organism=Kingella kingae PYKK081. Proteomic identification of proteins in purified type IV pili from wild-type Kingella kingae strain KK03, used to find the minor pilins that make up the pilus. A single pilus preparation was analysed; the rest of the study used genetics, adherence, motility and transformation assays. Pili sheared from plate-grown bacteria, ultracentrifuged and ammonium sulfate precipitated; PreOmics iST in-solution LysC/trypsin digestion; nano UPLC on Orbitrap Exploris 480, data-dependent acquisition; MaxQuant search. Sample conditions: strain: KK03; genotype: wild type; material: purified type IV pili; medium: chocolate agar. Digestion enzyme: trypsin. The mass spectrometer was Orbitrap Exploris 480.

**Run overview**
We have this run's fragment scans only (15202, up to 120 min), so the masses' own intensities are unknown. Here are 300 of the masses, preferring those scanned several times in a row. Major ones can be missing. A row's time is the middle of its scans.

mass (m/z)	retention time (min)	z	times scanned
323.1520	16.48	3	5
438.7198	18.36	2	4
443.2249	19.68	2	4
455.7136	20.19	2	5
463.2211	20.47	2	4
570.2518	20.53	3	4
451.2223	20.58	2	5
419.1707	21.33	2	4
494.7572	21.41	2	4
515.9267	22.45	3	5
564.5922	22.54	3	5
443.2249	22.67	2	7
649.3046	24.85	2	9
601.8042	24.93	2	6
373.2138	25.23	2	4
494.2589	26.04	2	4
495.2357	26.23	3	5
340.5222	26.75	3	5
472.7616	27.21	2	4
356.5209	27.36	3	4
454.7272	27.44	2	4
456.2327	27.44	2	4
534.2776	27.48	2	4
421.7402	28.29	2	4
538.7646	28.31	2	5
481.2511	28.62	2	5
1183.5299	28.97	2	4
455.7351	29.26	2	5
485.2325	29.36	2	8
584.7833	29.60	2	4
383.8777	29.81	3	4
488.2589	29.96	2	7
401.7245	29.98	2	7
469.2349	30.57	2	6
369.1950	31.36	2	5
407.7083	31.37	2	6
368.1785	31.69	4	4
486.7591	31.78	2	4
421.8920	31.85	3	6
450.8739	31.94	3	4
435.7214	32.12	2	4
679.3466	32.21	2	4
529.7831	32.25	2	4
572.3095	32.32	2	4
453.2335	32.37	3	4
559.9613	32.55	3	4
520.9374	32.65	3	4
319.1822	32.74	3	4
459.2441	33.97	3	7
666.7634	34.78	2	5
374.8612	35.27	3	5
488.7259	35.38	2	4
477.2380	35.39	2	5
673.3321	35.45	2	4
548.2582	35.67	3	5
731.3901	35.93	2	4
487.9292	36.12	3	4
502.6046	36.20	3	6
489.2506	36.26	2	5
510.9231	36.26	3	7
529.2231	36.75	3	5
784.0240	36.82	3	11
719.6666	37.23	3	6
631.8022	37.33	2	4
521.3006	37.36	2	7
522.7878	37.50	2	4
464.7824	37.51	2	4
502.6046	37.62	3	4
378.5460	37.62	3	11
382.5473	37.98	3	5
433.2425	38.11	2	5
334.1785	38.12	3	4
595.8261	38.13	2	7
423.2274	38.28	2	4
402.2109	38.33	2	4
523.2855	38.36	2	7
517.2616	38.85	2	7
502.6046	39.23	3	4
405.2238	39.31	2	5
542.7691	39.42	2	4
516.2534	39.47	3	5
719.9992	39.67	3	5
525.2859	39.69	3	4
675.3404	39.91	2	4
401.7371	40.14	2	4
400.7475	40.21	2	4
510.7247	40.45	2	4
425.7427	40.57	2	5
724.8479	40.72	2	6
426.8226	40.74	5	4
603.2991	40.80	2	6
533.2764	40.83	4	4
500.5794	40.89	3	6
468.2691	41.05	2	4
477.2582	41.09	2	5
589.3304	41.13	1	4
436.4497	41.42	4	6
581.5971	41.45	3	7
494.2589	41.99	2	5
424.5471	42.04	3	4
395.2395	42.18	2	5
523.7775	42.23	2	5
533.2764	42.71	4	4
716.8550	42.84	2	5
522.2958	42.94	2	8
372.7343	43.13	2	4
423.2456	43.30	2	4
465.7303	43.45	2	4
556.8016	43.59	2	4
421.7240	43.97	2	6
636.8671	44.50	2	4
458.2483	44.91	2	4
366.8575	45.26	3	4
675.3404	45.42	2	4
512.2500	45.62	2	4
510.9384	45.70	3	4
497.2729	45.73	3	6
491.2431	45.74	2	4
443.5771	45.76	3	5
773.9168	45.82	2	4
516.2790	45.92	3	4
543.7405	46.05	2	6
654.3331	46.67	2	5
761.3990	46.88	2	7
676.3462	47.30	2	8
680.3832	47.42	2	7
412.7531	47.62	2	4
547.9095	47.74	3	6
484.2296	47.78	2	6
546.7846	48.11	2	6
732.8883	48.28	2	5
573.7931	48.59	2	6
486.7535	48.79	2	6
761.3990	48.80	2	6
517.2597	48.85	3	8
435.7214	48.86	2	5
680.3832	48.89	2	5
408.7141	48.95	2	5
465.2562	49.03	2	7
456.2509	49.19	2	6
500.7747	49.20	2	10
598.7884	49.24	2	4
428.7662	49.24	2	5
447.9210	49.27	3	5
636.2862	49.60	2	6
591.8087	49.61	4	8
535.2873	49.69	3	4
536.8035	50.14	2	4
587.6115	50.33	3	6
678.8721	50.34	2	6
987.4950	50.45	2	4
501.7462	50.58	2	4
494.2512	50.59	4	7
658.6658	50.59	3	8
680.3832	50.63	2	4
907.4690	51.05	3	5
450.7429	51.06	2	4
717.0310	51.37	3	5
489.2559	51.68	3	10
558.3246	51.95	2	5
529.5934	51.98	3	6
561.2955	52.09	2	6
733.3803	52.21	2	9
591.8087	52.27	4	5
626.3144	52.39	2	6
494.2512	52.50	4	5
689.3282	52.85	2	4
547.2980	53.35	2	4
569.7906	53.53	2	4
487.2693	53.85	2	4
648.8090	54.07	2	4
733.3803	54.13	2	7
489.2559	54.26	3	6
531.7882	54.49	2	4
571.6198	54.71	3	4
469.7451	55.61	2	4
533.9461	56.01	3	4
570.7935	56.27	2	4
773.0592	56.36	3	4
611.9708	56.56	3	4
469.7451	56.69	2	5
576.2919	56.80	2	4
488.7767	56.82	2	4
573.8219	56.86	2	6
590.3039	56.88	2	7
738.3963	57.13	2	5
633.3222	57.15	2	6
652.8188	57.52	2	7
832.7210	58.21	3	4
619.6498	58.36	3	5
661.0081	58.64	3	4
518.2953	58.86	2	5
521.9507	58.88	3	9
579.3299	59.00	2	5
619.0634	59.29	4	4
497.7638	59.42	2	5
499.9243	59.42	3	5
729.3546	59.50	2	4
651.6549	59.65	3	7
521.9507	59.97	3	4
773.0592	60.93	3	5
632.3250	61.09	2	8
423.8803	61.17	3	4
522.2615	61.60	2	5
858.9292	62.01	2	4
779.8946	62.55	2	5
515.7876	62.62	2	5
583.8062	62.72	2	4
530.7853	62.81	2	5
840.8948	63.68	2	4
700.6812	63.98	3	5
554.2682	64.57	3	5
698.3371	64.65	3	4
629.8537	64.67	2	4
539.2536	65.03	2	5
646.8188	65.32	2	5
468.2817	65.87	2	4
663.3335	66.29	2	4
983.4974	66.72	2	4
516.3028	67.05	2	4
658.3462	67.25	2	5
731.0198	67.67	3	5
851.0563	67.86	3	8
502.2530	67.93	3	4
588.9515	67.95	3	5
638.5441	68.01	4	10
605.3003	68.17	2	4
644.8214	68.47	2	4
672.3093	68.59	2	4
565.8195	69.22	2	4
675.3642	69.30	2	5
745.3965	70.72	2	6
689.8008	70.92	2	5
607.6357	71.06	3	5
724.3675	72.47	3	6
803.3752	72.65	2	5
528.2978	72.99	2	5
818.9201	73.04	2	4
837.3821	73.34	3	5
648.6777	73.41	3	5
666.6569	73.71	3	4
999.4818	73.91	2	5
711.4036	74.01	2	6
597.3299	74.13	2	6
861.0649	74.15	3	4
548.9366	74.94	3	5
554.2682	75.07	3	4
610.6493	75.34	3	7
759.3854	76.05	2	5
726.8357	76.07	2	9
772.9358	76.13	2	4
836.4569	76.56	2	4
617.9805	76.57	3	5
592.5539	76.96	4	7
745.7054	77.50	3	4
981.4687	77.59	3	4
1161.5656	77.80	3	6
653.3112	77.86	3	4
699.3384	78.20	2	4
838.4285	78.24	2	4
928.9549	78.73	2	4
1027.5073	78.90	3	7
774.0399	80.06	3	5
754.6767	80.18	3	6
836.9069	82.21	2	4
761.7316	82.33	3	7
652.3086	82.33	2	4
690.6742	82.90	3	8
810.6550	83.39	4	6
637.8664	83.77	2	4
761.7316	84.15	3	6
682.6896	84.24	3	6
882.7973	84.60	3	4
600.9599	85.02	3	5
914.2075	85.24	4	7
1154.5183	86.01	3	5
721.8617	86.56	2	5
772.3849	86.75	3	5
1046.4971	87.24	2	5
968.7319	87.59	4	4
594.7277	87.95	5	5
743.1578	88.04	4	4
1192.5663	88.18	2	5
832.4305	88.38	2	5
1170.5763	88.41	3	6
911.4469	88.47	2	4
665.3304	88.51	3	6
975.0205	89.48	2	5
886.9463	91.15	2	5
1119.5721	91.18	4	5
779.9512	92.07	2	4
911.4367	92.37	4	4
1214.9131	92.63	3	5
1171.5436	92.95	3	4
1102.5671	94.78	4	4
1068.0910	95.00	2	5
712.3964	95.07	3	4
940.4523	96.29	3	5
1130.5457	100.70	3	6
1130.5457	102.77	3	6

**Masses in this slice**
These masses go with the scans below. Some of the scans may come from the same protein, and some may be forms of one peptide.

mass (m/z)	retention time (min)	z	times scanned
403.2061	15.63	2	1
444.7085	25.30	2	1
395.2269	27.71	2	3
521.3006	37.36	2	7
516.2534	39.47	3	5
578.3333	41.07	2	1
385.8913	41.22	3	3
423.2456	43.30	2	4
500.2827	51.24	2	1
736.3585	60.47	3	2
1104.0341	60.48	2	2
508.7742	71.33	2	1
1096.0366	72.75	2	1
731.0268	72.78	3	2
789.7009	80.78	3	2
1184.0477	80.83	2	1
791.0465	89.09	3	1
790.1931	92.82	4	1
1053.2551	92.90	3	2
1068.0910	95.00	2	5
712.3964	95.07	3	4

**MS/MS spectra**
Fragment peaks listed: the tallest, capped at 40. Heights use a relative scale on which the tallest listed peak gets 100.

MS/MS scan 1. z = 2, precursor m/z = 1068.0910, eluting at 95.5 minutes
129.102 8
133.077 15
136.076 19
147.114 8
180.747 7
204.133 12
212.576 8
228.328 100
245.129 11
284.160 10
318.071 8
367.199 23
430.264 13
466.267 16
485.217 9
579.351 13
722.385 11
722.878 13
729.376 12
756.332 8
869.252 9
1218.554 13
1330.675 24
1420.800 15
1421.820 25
Annotation: 147.11 = y1, 204.13 = y2, 367.20 = y3, 466.27 = y4, 579.35 = y5, 1420.80 = y13, 245.13 = b2, 1330.68 = b13, 129.10 = y1-H2O, 284.16 = PVS internal, 136.08 = Imm-Y
Interpretation: FPVSNAVTAQSDLLLLVYGK
Match confidence: good, 90%
Protein: Tfp pilus assembly protein PilW (NCTC10529_01295, A0AAX2J5G7)

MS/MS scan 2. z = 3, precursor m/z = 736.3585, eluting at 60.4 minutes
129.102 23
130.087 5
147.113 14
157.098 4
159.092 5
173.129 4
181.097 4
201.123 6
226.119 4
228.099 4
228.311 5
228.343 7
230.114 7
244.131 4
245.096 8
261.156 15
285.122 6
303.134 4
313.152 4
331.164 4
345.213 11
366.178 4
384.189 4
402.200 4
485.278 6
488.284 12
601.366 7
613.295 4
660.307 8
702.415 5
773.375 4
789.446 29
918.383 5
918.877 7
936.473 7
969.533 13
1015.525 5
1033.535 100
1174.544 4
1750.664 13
Annotation: 147.11 = y1, 261.16 = y2, 488.28 = y4, 601.37 = y5, 702.42 = y6, 789.45 = y7, 936.47 = y8, 1033.54 = y9, 303.13 = b4, 402.20 = b5, 1174.54 = b13, 129.10 = y1-H2O, 130.09 = y1-NH3, 244.13 = y2-NH3, 969.53 = y9-CH4SO, 1015.53 = y9-H2O, 228.10 = b3-H2O, 285.12 = b4-H2O, 384.19 = b5-H2O, 613.30 = b7-H2O, 157.10 = GV internal, 173.13 = VT-CO internal, 201.12 = VT internal, 230.11 = TQ internal, 245.10 = PM[Oxidation] internal, 313.15 = TQT-H2O internal, 331.16 = TQT internal, 660.31 = PM[Oxidation]STLN internal
Interpretation: GSTGVTQTVDGGNPM[Oxidation]STLNINK
Match confidence: good, 90%
Protein: Tfp pilus assembly protein PilW (NCTC10529_01295, A0AAX2J5G7)

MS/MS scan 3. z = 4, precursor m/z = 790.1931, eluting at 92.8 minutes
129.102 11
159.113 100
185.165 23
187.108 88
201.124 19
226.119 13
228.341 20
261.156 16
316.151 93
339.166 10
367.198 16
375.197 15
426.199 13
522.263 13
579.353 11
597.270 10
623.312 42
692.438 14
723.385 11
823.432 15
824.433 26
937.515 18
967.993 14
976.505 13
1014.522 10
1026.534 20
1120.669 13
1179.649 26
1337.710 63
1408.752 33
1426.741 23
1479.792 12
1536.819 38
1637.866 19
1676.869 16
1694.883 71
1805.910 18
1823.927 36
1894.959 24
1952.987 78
Annotation: 367.20 = y3, 579.35 = y5, 692.44 = y6, 1120.67 = y10, 129.10 = y1-H2O, 187.11 = y2-NH3, 937.52 = y18-NH3 2+, 185.17 = a2
Interpretation: VIPQAEVASKFPVSNAVTAQSDLLLLVYGK
Match confidence: tentative, 60%
Competing matches: something else - tentative, 40%
Protein: Tfp pilus assembly protein PilW (NCTC10529_01295, A0AAX2J5G7), if the peptide is right

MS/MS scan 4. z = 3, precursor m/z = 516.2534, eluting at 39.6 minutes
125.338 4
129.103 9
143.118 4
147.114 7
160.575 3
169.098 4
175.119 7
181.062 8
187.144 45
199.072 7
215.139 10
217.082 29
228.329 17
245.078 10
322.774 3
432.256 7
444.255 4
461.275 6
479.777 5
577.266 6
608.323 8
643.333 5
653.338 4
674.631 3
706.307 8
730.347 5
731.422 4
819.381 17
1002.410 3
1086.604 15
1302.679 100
Annotation: 175.12 = y1, 432.26 = y4, 444.26 = y8 2+, 479.78 = y9 2+, 1086.60 = y10, 608.32 = y11 2+, 1302.68 = y12, 245.08 = b2, 1002.41 = b9, 643.33 = y12-NH3 2+, 217.08 = a2
Interpretation: DESEQARGELAVSR
Match confidence: firm, 99%
Protein: Tfp pilus assembly protein PilW (NCTC10529_01295, A0AAX2J5G7)

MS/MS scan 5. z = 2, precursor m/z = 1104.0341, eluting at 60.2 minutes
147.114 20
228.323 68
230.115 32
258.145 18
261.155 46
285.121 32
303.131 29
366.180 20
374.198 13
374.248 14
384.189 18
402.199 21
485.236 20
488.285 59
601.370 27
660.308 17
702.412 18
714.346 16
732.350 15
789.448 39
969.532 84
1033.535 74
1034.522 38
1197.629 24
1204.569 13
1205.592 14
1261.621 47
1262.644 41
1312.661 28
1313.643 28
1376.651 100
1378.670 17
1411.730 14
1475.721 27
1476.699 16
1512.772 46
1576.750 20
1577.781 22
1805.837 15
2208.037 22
Same neutral mass as scan 2, at another charge and at about the same time. The peaks in common include scan 2's b5, y1, y2, y4, y5, y6, y7 and y9.
Annotation: 147.11 = y1, 261.16 = y2, 488.29 = y4, 601.37 = y5, 702.41 = y6, 789.45 = y7, 1033.54 = y9, 1261.62 = y12, 1376.65 = y13, 1475.72 = y14, 1576.75 = y15, 303.13 = b4, 402.20 = b5, 732.35 = b8, 969.53 = y9-CH4SO, 1197.63 = y12-CH4SO, 1512.77 = y15-CH4SO, 285.12 = b4-H2O, 384.19 = b5-H2O, 485.24 = b6-H2O, 714.35 = b8-H2O, 230.12 = TQ internal, 258.15 = TGV internal
Interpretation: GSTGVTQTVDGGNPM[Oxidation]STLNINK
Match confidence: firm, 98%
Protein: Tfp pilus assembly protein PilW (NCTC10529_01295, A0AAX2J5G7)

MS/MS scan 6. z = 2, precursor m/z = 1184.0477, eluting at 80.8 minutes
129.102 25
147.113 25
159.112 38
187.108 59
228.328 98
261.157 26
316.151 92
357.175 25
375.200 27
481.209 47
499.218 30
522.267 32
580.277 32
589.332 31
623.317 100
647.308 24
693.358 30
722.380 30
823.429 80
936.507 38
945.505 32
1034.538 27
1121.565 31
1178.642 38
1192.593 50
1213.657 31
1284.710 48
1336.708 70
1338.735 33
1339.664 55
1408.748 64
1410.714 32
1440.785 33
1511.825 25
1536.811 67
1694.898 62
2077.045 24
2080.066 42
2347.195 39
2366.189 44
Annotation: 147.11 = y1, 481.21 = y4, 580.28 = y5, 693.36 = y6, 1034.54 = y10, 1121.57 = y11, 1192.59 = y12, 1339.66 = y13, 1410.71 = y14, 129.10 = y1-H2O
Interpretation: ADNDADLNQAFASGGNIIVSSC[Carbamidomethyl]K
Match confidence: good, 90%
Protein: Tfp pilus assembly protein PilW (NCTC10529_01295, A0AAX2J5G7)

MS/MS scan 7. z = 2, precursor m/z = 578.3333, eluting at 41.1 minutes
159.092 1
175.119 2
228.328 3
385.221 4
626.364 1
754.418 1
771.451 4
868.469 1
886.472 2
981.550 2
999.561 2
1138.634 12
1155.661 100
Annotation: 175.12 = y1, 771.45 = y6, 886.47 = y7, 999.56 = y8, 385.22 = b3, 626.36 = b5, 754.42 = b6, 868.47 = b7, 981.55 = b8, 1155.66 = p
Interpretation: RLDIQQNLR
Match confidence: good, 90%
Protein: Tfp pilus assembly protein PilW (NCTC10529_01295, A0AAX2J5G7)

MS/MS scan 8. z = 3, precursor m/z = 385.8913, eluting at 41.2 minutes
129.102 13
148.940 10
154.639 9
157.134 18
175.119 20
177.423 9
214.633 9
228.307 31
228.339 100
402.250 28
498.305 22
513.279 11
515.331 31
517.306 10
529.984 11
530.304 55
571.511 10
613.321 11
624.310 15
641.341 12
Annotation: 175.12 = y1, 402.25 = y3, 530.30 = y4, 498.31 = b4, 513.28 = y4-NH3, 641.34 = y5-NH3
Interpretation: RLDIQQNLR
Match confidence: firm, 99%
Protein: Tfp pilus assembly protein PilW (NCTC10529_01295, A0AAX2J5G7)

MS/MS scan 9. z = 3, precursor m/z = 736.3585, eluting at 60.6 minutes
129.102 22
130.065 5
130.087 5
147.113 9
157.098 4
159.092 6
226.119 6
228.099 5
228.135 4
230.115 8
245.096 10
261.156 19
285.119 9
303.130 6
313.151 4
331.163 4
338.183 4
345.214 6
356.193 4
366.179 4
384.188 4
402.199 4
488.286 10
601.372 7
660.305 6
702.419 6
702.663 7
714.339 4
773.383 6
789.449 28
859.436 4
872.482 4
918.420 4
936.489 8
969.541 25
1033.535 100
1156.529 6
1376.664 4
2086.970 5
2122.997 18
Same precursor as scan 2 and at about the same time. Recurring here: that scan's y1, y2, y4, y5, y6, y7, y8 and y9.
Annotation: 147.11 = y1, 261.16 = y2, 488.29 = y4, 601.37 = y5, 702.42 = y6, 789.45 = y7, 936.49 = y8, 1033.54 = y9, 1376.66 = y13, 303.13 = b4, 402.20 = b5, 129.10 = y1-H2O, 130.09 = y1-NH3, 872.48 = y8-CH4SO, 969.54 = y9-CH4SO, 228.10 = b3-H2O, 285.12 = b4-H2O, 384.19 = b5-H2O, 714.34 = b8-H2O, 1156.53 = b13-H2O, 157.10 = GV internal, 228.14 = LN internal, 230.12 = TQ internal, 245.10 = PM[Oxidation] internal, 313.15 = TQT-H2O internal, 331.16 = TQT internal, 660.31 = PM[Oxidation]STLN internal
Interpretation: GSTGVTQTVDGGNPM[Oxidation]STLNINK
Match confidence: firm, 99%
Protein: Tfp pilus assembly protein PilW (NCTC10529_01295, A0AAX2J5G7)

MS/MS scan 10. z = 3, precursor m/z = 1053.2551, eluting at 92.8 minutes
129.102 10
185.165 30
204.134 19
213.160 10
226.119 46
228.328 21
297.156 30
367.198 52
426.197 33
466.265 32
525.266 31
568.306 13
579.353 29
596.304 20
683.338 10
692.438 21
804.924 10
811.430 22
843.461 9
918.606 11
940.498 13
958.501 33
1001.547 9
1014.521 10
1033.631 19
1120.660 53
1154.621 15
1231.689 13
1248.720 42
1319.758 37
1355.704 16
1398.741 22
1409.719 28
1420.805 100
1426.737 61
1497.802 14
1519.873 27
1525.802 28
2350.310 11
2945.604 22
Compared with scan 1, the neutral mass is about 1022.58 Da heavier. The peaks in common include scan 1's y2, y3, y4, y5 and y13.
Annotation: 204.13 = y2, 367.20 = y3, 466.27 = y4, 579.35 = y5, 692.44 = y6, 918.61 = y8, 1033.63 = y9, 1120.66 = y10, 1248.72 = y11, 1319.76 = y12, 1420.81 = y13, 1519.87 = y14, 2350.31 = y22, 2945.60 = y28, 213.16 = b2, 129.10 = y1-H2O, 1231.69 = y11-NH3, 811.43 = b16-NH3 2+, 1497.80 = b29-NH3 2+, 185.17 = a2, 226.12 = PQ internal, 297.16 = PQA internal, 426.20 = PQAE internal, 525.27 = PQAEV internal, 568.31 = PVSNAV internal, 596.30 = PQAEVA internal
Interpretation: VIPQAEVASKFPVSNAVTAQSDLLLLVYGK
Match confidence: good, 90%
Protein: Tfp pilus assembly protein PilW (NCTC10529_01295, A0AAX2J5G7)

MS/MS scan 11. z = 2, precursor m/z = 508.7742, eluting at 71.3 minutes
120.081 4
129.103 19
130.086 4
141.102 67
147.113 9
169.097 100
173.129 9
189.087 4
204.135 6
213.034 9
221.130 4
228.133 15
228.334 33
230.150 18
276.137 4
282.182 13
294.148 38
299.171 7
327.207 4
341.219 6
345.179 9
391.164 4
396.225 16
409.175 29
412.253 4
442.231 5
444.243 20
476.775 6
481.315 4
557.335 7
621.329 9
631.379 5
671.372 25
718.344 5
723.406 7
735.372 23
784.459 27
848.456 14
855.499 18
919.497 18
Annotation: 147.11 = y1, 294.15 = y2, 409.18 = y3, 621.33 = y5, 735.37 = y6, 848.46 = y7, 919.50 = y8, 169.10 = b2, 282.18 = b3, 396.23 = b4, 723.41 = b7, 129.10 = y1-H2O, 130.09 = y1-NH3, 230.15 = y2-CH4SO, 276.14 = y2-H2O, 345.18 = y3-CH4SO, 391.16 = y3-H2O, 444.24 = y4-CH4SO, 557.34 = y5-CH4SO, 671.37 = y6-CH4SO, 718.34 = y6-NH3, 784.46 = y7-CH4SO, 855.50 = y8-CH4SO, 141.10 = a2, 476.78 = p-CH4SO 2+, 228.13 = IN internal, 299.17 = AIN internal, 341.22 = INL internal, 412.25 = AINL internal, 442.23 = NLVD internal
Interpretation: PAINLVDM[Oxidation]K
Match confidence: firm, 99%
Protein: Tfp pilus assembly protein PilW (NCTC10529_01295, A0AAX2J5G7)

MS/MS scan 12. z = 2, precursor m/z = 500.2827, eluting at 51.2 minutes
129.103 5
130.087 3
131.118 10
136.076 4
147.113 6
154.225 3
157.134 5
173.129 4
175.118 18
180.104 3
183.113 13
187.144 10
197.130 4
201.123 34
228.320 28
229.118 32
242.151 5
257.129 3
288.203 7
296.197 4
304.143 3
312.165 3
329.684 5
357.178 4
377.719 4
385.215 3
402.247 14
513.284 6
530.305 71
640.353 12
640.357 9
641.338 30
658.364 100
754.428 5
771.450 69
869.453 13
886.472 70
Relative to scan 7, this peptide measures about 156.10 Da lighter. Recurring here: scan 7's y1, y6 and y7. Moved by the same mass: that scan's b3 to 229.12 (b2 here).
Annotation: 175.12 = y1, 288.20 = y2, 402.25 = y3, 530.31 = y4, 658.36 = y5, 329.68 = y5 2+, 771.45 = y6, 886.47 = y7, 229.12 = b2, 385.22 = y3-NH3, 513.28 = y4-NH3, 641.34 = y5-NH3, 754.43 = y6-NH3, 377.72 = y6-NH3 2+, 869.45 = y7-NH3, 201.12 = a2, 242.15 = IQ internal, 357.18 = DIQ internal
Interpretation: LDIQQNLR
Match confidence: firm, 99%
Protein: Tfp pilus assembly protein PilW (NCTC10529_01295, A0AAX2J5G7)

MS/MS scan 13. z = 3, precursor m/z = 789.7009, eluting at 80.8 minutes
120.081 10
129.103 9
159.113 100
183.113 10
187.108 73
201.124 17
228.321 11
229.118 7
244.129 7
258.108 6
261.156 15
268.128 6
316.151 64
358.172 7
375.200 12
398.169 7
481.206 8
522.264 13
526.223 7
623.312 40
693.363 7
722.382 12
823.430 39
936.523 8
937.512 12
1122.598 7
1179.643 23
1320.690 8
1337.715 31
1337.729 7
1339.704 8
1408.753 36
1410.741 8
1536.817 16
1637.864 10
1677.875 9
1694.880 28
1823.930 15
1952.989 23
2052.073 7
Annotation: 481.21 = y4, 693.36 = y6, 129.10 = y1-H2O, 120.08 = Imm-F
Interpretation: ADNDADLNQAFASGGNIIVSSC[Carbamidomethyl]K
Match confidence: tentative, 60%
Competing matches: something else - tentative, 40%
Protein: Tfp pilus assembly protein PilW (NCTC10529_01295, A0AAX2J5G7), if the peptide is right

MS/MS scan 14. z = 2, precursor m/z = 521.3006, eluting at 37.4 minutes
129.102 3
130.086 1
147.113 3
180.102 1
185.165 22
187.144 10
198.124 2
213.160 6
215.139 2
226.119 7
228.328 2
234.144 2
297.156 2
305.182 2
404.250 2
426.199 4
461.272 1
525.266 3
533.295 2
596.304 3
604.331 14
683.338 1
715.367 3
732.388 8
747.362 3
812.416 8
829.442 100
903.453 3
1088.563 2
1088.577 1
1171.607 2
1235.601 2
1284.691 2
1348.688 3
Annotation: 147.11 = y1, 234.14 = y2, 305.18 = y3, 404.25 = y4, 533.30 = y5, 604.33 = y6, 732.39 = y7, 829.44 = y8, 213.16 = b2, 129.10 = y1-H2O, 130.09 = y1-NH3, 715.37 = y7-NH3, 812.42 = y8-NH3, 185.17 = a2, 198.12 = PQ-CO internal, 226.12 = PQ internal, 297.16 = PQA internal, 426.20 = PQAE internal, 525.27 = PQAEV internal, 596.30 = PQAEVA internal
Interpretation: VIPQAEVASK
Match confidence: firm, 99%
Protein: Tfp pilus assembly protein PilW (NCTC10529_01295, A0AAX2J5G7)

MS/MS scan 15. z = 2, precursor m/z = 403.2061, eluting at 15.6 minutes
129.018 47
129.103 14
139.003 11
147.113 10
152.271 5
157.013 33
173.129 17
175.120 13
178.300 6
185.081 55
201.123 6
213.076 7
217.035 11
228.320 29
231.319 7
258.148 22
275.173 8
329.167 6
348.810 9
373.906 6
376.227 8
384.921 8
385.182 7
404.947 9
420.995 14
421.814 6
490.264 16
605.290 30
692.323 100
Annotation: 147.11 = y1, 275.17 = y2, 490.26 = y4, 605.29 = y5, 692.32 = y6, 201.12 = b2, 129.10 = y1-H2O, 258.15 = y2-NH3, 173.13 = a2
Interpretation: LSDNTQK
Match confidence: firm, 99%
Protein: Tfp pilus assembly protein PilW (NCTC10529_01295, A0AAX2J5G7)

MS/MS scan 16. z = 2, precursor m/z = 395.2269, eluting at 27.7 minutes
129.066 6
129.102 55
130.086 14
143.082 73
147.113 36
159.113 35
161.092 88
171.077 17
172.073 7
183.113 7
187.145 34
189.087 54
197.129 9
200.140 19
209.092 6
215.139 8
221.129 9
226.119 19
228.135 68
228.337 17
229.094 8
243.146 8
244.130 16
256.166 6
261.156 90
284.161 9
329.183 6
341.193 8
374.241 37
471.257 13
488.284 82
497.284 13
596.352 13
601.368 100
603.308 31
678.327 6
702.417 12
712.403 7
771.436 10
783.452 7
Relative to scan 5, this peptide measures about 1417.61 Da lighter. Recurring here: scan 5's y1, y2, y4, y5 and y6.
Annotation: 147.11 = y1, 261.16 = y2, 374.24 = y3, 488.28 = y4, 601.37 = y5, 702.42 = y6, 189.09 = b2, 129.10 = y1-H2O, 130.09 = y1-NH3, 243.15 = y2-H2O, 244.13 = y2-NH3, 471.26 = y4-NH3, 171.08 = b2-H2O, 284.16 = b3-H2O, 161.09 = a2, 187.15 = TL-CO internal, 197.13 = TL-H2O internal, 200.14 = LN-CO internal, 215.14 = TL internal, 228.14 = LN internal, 329.18 = TLN internal
Interpretation: STLNINK
Match confidence: firm, 99%
Protein: Tfp pilus assembly protein PilW (NCTC10529_01295, A0AAX2J5G7)

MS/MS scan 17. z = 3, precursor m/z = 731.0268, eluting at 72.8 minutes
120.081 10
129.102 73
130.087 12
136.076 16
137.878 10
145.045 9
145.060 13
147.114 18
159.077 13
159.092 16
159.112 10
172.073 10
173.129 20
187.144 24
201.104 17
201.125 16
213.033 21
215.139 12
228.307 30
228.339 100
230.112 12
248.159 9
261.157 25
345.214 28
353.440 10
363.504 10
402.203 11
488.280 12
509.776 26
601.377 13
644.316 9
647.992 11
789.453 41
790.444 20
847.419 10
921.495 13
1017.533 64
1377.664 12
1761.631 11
Compared with scan 5, the neutral mass is about 16.00 Da lighter. Shared peaks include scan 5's b5, y1, y2, y4, y5 and y7. Moved by the same mass: scan 5's y9 to 1017.53.
Annotation: 147.11 = y1, 261.16 = y2, 488.28 = y4, 601.38 = y5, 789.45 = y7, 1017.53 = y9, 145.06 = b2, 402.20 = b5, 129.10 = y1-H2O, 130.09 = y1-NH3
Interpretation: GSTGVTQTVDGGNPMSTLNINK
Match confidence: good, 90%
Protein: Tfp pilus assembly protein PilW (NCTC10529_01295, A0AAX2J5G7)

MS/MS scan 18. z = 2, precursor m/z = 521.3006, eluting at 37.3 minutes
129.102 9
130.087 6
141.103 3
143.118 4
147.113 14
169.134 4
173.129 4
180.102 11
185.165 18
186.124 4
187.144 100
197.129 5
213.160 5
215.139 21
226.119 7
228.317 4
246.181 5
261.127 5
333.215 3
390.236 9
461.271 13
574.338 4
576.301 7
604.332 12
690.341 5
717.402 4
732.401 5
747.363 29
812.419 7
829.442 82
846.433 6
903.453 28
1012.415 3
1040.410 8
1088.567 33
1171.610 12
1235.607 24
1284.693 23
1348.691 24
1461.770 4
Same precursor as scan 14 and at about the same time. The peaks in common include scan 14's b2, y1, y6 and y8.
Annotation: 147.11 = y1, 604.33 = y6, 829.44 = y8, 213.16 = b2, 129.10 = y1-H2O, 130.09 = y1-NH3, 812.42 = y8-NH3, 185.17 = a2
Interpretation: VIPQAEVASK
Match confidence: good, 90%
Protein: Tfp pilus assembly protein PilW (NCTC10529_01295, A0AAX2J5G7)

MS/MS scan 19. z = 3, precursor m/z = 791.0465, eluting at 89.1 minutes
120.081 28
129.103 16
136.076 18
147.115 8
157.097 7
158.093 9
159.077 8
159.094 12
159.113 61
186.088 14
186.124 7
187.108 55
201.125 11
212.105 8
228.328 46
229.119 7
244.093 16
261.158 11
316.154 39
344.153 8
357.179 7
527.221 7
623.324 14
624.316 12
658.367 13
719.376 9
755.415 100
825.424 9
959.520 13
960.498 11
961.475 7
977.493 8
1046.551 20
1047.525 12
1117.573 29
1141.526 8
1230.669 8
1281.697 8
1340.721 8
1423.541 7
Annotation: 658.37 = y6, 755.42 = y7, 959.52 = y9, 1046.55 = y10, 1117.57 = y11, 1230.67 = y12, 186.09 = b2, 344.15 = b4, 158.09 = a2, 120.08 = Imm-F
Interpretation: NAGTFGC[Carbamidomethyl]FNTAIASGFPNLANAR
Match confidence: good, 90%
Protein: Tfp pilus assembly protein PilW (NCTC10529_01295, A0AAX2J5G7)

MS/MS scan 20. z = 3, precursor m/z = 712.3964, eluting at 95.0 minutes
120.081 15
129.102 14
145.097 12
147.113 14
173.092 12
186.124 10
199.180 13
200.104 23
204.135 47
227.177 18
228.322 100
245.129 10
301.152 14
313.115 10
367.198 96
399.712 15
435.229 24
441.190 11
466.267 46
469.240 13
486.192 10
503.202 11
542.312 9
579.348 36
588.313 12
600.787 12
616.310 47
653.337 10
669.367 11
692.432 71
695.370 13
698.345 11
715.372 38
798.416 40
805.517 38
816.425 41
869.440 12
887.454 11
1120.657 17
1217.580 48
Same neutral mass as scan 1, at another charge. Recurring here: scan 1's b2, y1, y2, y3, y4 and y5.
Annotation: 147.11 = y1, 204.14 = y2, 367.20 = y3, 466.27 = y4, 579.35 = y5, 692.43 = y6, 805.52 = y7, 1120.66 = y10, 245.13 = b2, 616.31 = b6, 715.37 = b7, 816.43 = b8, 887.45 = b9, 1217.58 = b12, 129.10 = y1-H2O, 186.12 = y2-H2O, 698.35 = b7-NH3, 798.42 = b8-H2O, 869.44 = b9-H2O, 588.31 = a6, 145.10 = TA-CO internal, 173.09 = TA internal, 199.18 = LL-CO internal, 200.10 = AQ internal, 227.18 = LL internal, 301.15 = VSN internal, 469.24 = PVSNA internal, 120.08 = Imm-F
Interpretation: FPVSNAVTAQSDLLLLVYGK
Match confidence: firm, 98%
Protein: Tfp pilus assembly protein PilW (NCTC10529_01295, A0AAX2J5G7)

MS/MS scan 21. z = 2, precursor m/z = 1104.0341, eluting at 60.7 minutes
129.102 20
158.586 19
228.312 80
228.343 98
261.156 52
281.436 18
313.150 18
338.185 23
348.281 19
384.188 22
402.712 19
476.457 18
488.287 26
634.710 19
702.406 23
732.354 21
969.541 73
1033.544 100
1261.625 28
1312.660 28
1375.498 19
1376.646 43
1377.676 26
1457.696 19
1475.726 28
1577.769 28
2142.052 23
The same precursor as scan 5. Recurring here: scan 5's b8, y2, y4, y6, y9, y12, y13 and y14.
Annotation: 261.16 = y2, 488.29 = y4, 702.41 = y6, 1033.54 = y9, 1261.63 = y12, 1376.65 = y13, 1475.73 = y14, 732.35 = b8, 129.10 = y1-H2O, 969.54 = y9-CH4SO, 1312.66 = y13-CH4SO, 1457.70 = y14-H2O, 384.19 = b5-H2O
Interpretation: GSTGVTQTVDGGNPM[Oxidation]STLNINK
Match confidence: good, 90%
Protein: Tfp pilus assembly protein PilW (NCTC10529_01295, A0AAX2J5G7)

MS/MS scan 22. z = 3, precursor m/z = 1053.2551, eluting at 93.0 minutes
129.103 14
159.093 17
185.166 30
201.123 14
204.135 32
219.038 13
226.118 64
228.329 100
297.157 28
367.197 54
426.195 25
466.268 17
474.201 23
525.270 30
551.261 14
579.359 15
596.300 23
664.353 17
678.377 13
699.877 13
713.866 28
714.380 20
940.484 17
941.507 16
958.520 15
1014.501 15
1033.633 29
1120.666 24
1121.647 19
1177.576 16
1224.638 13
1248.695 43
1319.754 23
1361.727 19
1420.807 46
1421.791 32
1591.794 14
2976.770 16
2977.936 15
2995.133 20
Same precursor as scan 10 and at about the same time. Recurring here: that scan's y2, y3, y4, y5, y9, y10, y12 and y13.
Annotation: 204.14 = y2, 367.20 = y3, 466.27 = y4, 579.36 = y5, 1033.63 = y9, 1120.67 = y10, 1319.75 = y12, 1420.81 = y13, 129.10 = y1-H2O, 185.17 = a2, 297.16 = PQA internal, 525.27 = PQAEV internal
Interpretation: VIPQAEVASKFPVSNAVTAQSDLLLLVYGK
Match confidence: good, 90%
Protein: Tfp pilus assembly protein PilW (NCTC10529_01295, A0AAX2J5G7)

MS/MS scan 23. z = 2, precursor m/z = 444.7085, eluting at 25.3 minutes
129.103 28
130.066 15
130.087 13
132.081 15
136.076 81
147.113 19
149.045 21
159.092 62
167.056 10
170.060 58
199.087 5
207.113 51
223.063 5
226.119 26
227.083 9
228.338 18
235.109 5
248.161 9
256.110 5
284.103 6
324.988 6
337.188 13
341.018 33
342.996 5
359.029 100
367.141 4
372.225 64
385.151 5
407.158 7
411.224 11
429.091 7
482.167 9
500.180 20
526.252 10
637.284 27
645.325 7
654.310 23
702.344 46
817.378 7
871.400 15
Annotation: 147.11 = y1, 526.25 = y4, 654.31 = y5, 235.11 = b2, 129.10 = y1-H2O, 130.09 = y1-NH3, 637.28 = y5-NH3, 207.11 = a2, 136.08 = Imm-Y
Interpretation: SFQTYDK
Match confidence: speculative, 35%
Competing matches: something else - fair, 65%
Protein: Efem/EfeO family lipoprotein NMB0035 (NCTC10529_01091, A0AAX2J3S4), if the peptide is right

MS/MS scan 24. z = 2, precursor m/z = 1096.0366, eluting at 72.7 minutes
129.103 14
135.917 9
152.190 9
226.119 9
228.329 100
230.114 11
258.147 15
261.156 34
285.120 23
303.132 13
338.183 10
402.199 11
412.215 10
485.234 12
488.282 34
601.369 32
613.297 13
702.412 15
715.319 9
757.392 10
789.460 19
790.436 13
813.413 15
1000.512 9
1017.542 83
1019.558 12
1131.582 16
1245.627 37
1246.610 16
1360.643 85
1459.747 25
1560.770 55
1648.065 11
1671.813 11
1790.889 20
The same neutral mass as scan 17, in a different charge state and at about the same time. Recurring here: scan 17's b5, y2, y4, y5, y7 and y9.
Annotation: 261.16 = y2, 488.28 = y4, 601.37 = y5, 702.41 = y6, 789.46 = y7, 1017.54 = y9, 1131.58 = y10, 1245.63 = y12, 1360.64 = y13, 1560.77 = y15, 303.13 = b4, 402.20 = b5, 129.10 = y1-H2O, 1000.51 = y9-NH3, 1671.81 = y16-NH3, 285.12 = b4-H2O, 485.23 = b6-H2O, 613.30 = b7-H2O, 715.32 = b8-NH3, 813.41 = b9-H2O, 230.11 = TQ internal, 258.15 = TGV internal
Interpretation: GSTGVTQTVDGGNPMSTLNINK
Match confidence: firm, 99%
Protein: Tfp pilus assembly protein PilW (NCTC10529_01295, A0AAX2J5G7)

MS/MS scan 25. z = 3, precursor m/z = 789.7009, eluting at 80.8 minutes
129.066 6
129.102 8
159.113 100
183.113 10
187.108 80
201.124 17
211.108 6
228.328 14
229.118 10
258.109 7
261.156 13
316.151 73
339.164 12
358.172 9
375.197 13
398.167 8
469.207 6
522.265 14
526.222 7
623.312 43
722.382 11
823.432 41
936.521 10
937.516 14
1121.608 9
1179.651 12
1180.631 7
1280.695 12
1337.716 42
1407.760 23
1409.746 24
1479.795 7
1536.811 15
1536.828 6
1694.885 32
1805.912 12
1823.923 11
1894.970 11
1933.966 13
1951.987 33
Annotation: 1951.99 = y19, 129.10 = y1-H2O, 1933.97 = y19-H2O
Interpretation: ADNDADLNQAFASGGNIIVSSC[Carbamidomethyl]K
Match confidence: tentative, 60%
Competing matches: something else - tentative, 40%
Protein: Tfp pilus assembly protein PilW (NCTC10529_01295, A0AAX2J5G7), if the peptide is right

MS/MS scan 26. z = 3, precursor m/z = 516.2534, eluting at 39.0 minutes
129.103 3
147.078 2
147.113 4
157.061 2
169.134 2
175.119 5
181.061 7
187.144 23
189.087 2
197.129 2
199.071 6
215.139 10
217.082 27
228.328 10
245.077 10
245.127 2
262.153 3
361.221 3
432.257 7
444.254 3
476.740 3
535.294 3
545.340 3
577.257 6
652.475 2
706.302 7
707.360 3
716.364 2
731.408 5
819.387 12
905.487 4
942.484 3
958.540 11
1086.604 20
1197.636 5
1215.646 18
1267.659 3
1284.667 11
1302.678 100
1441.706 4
Same precursor as scan 4. Shared peaks include that scan's b2, y1, y4, y8 2+, y10 and y12.
Annotation: 175.12 = y1, 262.15 = y2, 361.22 = y3, 432.26 = y4, 545.34 = y5, 731.41 = y7, 444.25 = y8 2+, 958.54 = y9, 1086.60 = y10, 1215.65 = y11, 1302.68 = y12, 716.36 = y13 2+, 245.08 = b2, 245.13 = y2-NH3, 535.29 = y10-NH3 2+, 1197.64 = y11-H2O, 1284.67 = y12-H2O, 707.36 = y13-H2O 2+, 217.08 = a2
Interpretation: DESEQARGELAVSR
Match confidence: firm, 99%
Protein: Tfp pilus assembly protein PilW (NCTC10529_01295, A0AAX2J5G7)

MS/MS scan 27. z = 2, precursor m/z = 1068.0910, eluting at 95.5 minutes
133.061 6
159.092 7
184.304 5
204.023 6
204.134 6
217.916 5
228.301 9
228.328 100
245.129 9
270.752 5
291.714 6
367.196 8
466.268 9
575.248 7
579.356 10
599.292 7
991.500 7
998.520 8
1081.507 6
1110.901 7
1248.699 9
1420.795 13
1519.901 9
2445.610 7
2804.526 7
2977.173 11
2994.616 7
Same precursor as scan 1 and at about the same time. The peaks in common include that scan's b2, y2, y3, y4, y5 and y13.
Annotation: 204.13 = y2, 367.20 = y3, 466.27 = y4, 579.36 = y5, 1248.70 = y11, 1420.80 = y13, 1519.90 = y14, 245.13 = b2, 599.29 = b6-NH3
Interpretation: FPVSNAVTAQSDLLLLVYGK
Match confidence: good, 90%
Protein: Tfp pilus assembly protein PilW (NCTC10529_01295, A0AAX2J5G7)

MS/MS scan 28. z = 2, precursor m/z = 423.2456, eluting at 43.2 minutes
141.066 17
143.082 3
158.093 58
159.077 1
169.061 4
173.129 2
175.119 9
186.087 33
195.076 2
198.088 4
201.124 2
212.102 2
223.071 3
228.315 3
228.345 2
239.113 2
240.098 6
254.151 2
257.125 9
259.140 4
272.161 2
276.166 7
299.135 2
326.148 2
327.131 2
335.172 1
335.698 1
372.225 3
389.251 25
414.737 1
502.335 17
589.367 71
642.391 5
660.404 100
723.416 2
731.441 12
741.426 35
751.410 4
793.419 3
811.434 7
Annotation: 175.12 = y1, 276.17 = y2, 389.25 = y3, 502.34 = y4, 589.37 = y5, 660.40 = y6, 731.44 = y7, 186.09 = b2, 257.13 = b3, 259.14 = y2-NH3, 372.23 = y3-NH3, 642.39 = y6-H2O, 169.06 = b2-NH3, 239.11 = b3-H2O, 240.10 = b3-NH3, 326.15 = b4-H2O, 327.13 = b4-NH3, 158.09 = a2, 414.74 = p-NH3 2+, 141.07 = AS-H2O internal, 143.08 = AA internal, 159.08 = AS internal, 173.13 = SL-CO internal, 201.12 = SL internal, 254.15 = ASL-H2O internal, 272.16 = ASL internal
Interpretation: NAASLLTR
Match confidence: firm, 99%
Protein: Tfp pilus assembly protein PilW (NCTC10529_01295, A0AAX2J5G7)

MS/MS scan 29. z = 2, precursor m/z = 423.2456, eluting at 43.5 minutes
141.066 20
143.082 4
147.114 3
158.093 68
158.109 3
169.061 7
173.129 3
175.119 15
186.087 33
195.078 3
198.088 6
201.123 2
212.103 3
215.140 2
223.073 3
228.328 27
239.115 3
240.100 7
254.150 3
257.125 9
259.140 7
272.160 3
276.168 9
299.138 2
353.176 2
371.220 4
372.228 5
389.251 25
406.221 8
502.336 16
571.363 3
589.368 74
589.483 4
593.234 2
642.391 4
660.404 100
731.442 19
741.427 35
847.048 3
Same precursor as scan 28 and at about the same time. Shared peaks include that scan's b3, y1, y2, y3, y4, y5, y6 and y7.
Annotation: 175.12 = y1, 276.17 = y2, 389.25 = y3, 502.34 = y4, 589.37 = y5, 660.40 = y6, 731.44 = y7, 186.09 = b2, 257.13 = b3, 259.14 = y2-NH3, 372.23 = y3-NH3, 571.36 = y5-H2O, 642.39 = y6-H2O, 169.06 = b2-NH3, 239.12 = b3-H2O, 240.10 = b3-NH3, 158.09 = a2, 143.08 = AA internal, 173.13 = SL-CO internal, 201.12 = SL internal, 215.14 = LT internal, 254.15 = ASL-H2O internal, 272.16 = ASL internal
Interpretation: NAASLLTR
Match confidence: firm, 99%
Protein: Tfp pilus assembly protein PilW (NCTC10529_01295, A0AAX2J5G7)

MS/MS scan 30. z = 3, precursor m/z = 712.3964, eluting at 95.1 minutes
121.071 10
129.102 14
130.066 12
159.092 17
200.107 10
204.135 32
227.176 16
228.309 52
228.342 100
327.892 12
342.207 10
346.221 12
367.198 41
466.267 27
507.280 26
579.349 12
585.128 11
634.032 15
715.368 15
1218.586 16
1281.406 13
Same precursor as scan 20 and at about the same time. Recurring here: scan 20's b7, y2, y3, y4 and y5.
Annotation: 204.14 = y2, 367.20 = y3, 466.27 = y4, 579.35 = y5, 715.37 = b7, 129.10 = y1-H2O
Interpretation: FPVSNAVTAQSDLLLLVYGK
Match confidence: good, 90%
Protein: Tfp pilus assembly protein PilW (NCTC10529_01295, A0AAX2J5G7)

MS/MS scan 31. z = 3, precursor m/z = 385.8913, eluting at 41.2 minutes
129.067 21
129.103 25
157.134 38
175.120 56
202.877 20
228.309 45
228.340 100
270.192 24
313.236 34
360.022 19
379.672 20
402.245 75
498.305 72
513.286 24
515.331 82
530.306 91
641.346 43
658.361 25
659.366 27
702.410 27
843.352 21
Same precursor as scan 8 and at about the same time. Recurring here: that scan's b4, y1, y3 and y4.
Annotation: 175.12 = y1, 402.25 = y3, 530.31 = y4, 658.36 = y5, 270.19 = b2, 498.31 = b4, 513.29 = y4-NH3, 641.35 = y5-NH3
Interpretation: RLDIQQNLR
Match confidence: firm, 99%
Protein: Tfp pilus assembly protein PilW (NCTC10529_01295, A0AAX2J5G7)

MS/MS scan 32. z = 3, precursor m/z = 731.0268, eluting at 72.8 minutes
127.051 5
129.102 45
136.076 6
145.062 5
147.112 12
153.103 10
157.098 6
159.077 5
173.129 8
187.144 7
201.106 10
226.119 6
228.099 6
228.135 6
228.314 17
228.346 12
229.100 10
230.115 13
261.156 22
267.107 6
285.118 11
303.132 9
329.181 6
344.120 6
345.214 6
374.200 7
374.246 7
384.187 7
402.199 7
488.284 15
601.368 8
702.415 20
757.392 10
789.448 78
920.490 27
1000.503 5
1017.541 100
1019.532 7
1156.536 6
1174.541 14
The same precursor as scan 17 and at about the same time. Recurring here: that scan's b2, b5, y1, y2, y4, y5, y7 and y9.
Annotation: 147.11 = y1, 261.16 = y2, 374.25 = y3, 488.28 = y4, 601.37 = y5, 702.42 = y6, 789.45 = y7, 920.49 = y8, 1017.54 = y9, 145.06 = b2, 303.13 = b4, 402.20 = b5, 1174.54 = b13, 129.10 = y1-H2O, 1000.50 = y9-NH3, 127.05 = b2-H2O, 228.10 = b3-H2O, 285.12 = b4-H2O, 384.19 = b5-H2O, 1156.54 = b13-H2O, 157.10 = GV internal, 159.08 = TG internal, 201.11 = PM-CO internal, 228.14 = LN internal, 229.10 = PM internal, 230.12 = TQ internal, 329.18 = VTQ internal, 344.12 = DGGN internal
Interpretation: GSTGVTQTVDGGNPMSTLNINK
Match confidence: firm, 99%
Protein: Tfp pilus assembly protein PilW (NCTC10529_01295, A0AAX2J5G7)

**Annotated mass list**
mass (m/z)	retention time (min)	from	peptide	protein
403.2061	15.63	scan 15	LSDNTQK	Tfp pilus assembly protein PilW (A0AAX2J5G7)
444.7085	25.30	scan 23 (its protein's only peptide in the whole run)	SFQTYDK (only a guess)	Efem/EfeO family lipoprotein NMB0035 (A0AAX2J3S4), if the peptide is right (rests on one peptide)
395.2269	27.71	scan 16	STLNINK	Tfp pilus assembly protein PilW (A0AAX2J5G7)
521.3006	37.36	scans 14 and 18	VIPQAEVASK	Tfp pilus assembly protein PilW (A0AAX2J5G7)
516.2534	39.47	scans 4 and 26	DESEQARGELAVSR	Tfp pilus assembly protein PilW (A0AAX2J5G7)
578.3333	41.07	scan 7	RLDIQQNLR	Tfp pilus assembly protein PilW (A0AAX2J5G7)
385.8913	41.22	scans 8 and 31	RLDIQQNLR	Tfp pilus assembly protein PilW (A0AAX2J5G7)
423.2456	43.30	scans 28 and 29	NAASLLTR	Tfp pilus assembly protein PilW (A0AAX2J5G7)
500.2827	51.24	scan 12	LDIQQNLR	Tfp pilus assembly protein PilW (A0AAX2J5G7)
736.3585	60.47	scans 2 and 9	GSTGVTQTVDGGNPM[Oxidation]STLNINK	Tfp pilus assembly protein PilW (A0AAX2J5G7)
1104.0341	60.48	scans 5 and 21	GSTGVTQTVDGGNPM[Oxidation]STLNINK	Tfp pilus assembly protein PilW (A0AAX2J5G7)
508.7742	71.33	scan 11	PAINLVDM[Oxidation]K	Tfp pilus assembly protein PilW (A0AAX2J5G7)
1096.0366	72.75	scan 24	GSTGVTQTVDGGNPMSTLNINK	Tfp pilus assembly protein PilW (A0AAX2J5G7)
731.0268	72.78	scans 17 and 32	GSTGVTQTVDGGNPMSTLNINK	Tfp pilus assembly protein PilW (A0AAX2J5G7)
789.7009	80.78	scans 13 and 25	ADNDADLNQAFASGGNIIVSSC[Carbamidomethyl]K (uncertain)	Tfp pilus assembly protein PilW (A0AAX2J5G7), if the peptide is right
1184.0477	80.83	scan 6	ADNDADLNQAFASGGNIIVSSC[Carbamidomethyl]K	Tfp pilus assembly protein PilW (A0AAX2J5G7)
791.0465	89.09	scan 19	NAGTFGC[Carbamidomethyl]FNTAIASGFPNLANAR	Tfp pilus assembly protein PilW (A0AAX2J5G7)
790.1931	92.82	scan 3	VIPQAEVASKFPVSNAVTAQSDLLLLVYGK (uncertain)	Tfp pilus assembly protein PilW (A0AAX2J5G7), if the peptide is right
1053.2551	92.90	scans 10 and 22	VIPQAEVASKFPVSNAVTAQSDLLLLVYGK	Tfp pilus assembly protein PilW (A0AAX2J5G7)
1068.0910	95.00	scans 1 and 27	FPVSNAVTAQSDLLLLVYGK	Tfp pilus assembly protein PilW (A0AAX2J5G7)
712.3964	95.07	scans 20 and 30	FPVSNAVTAQSDLLLLVYGK	Tfp pilus assembly protein PilW (A0AAX2J5G7)

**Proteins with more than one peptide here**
- Scans 1, 2, 4, 5, 6, 7, 8, 9, 10, 11, 12, 14, 15, 16, 17, 18, 19, 20, 21, 22, 24, 26, 27, 28, 29, 30, 31 and 32: 13 peptides of Tfp pilus assembly protein PilW (NCTC10529_01295, A0AAX2J5G7). These scans cover residues 41-64, 68-90, 114-188 and 210-232 of its 354 residues. Scans 3, 13 and 25 may belong here too.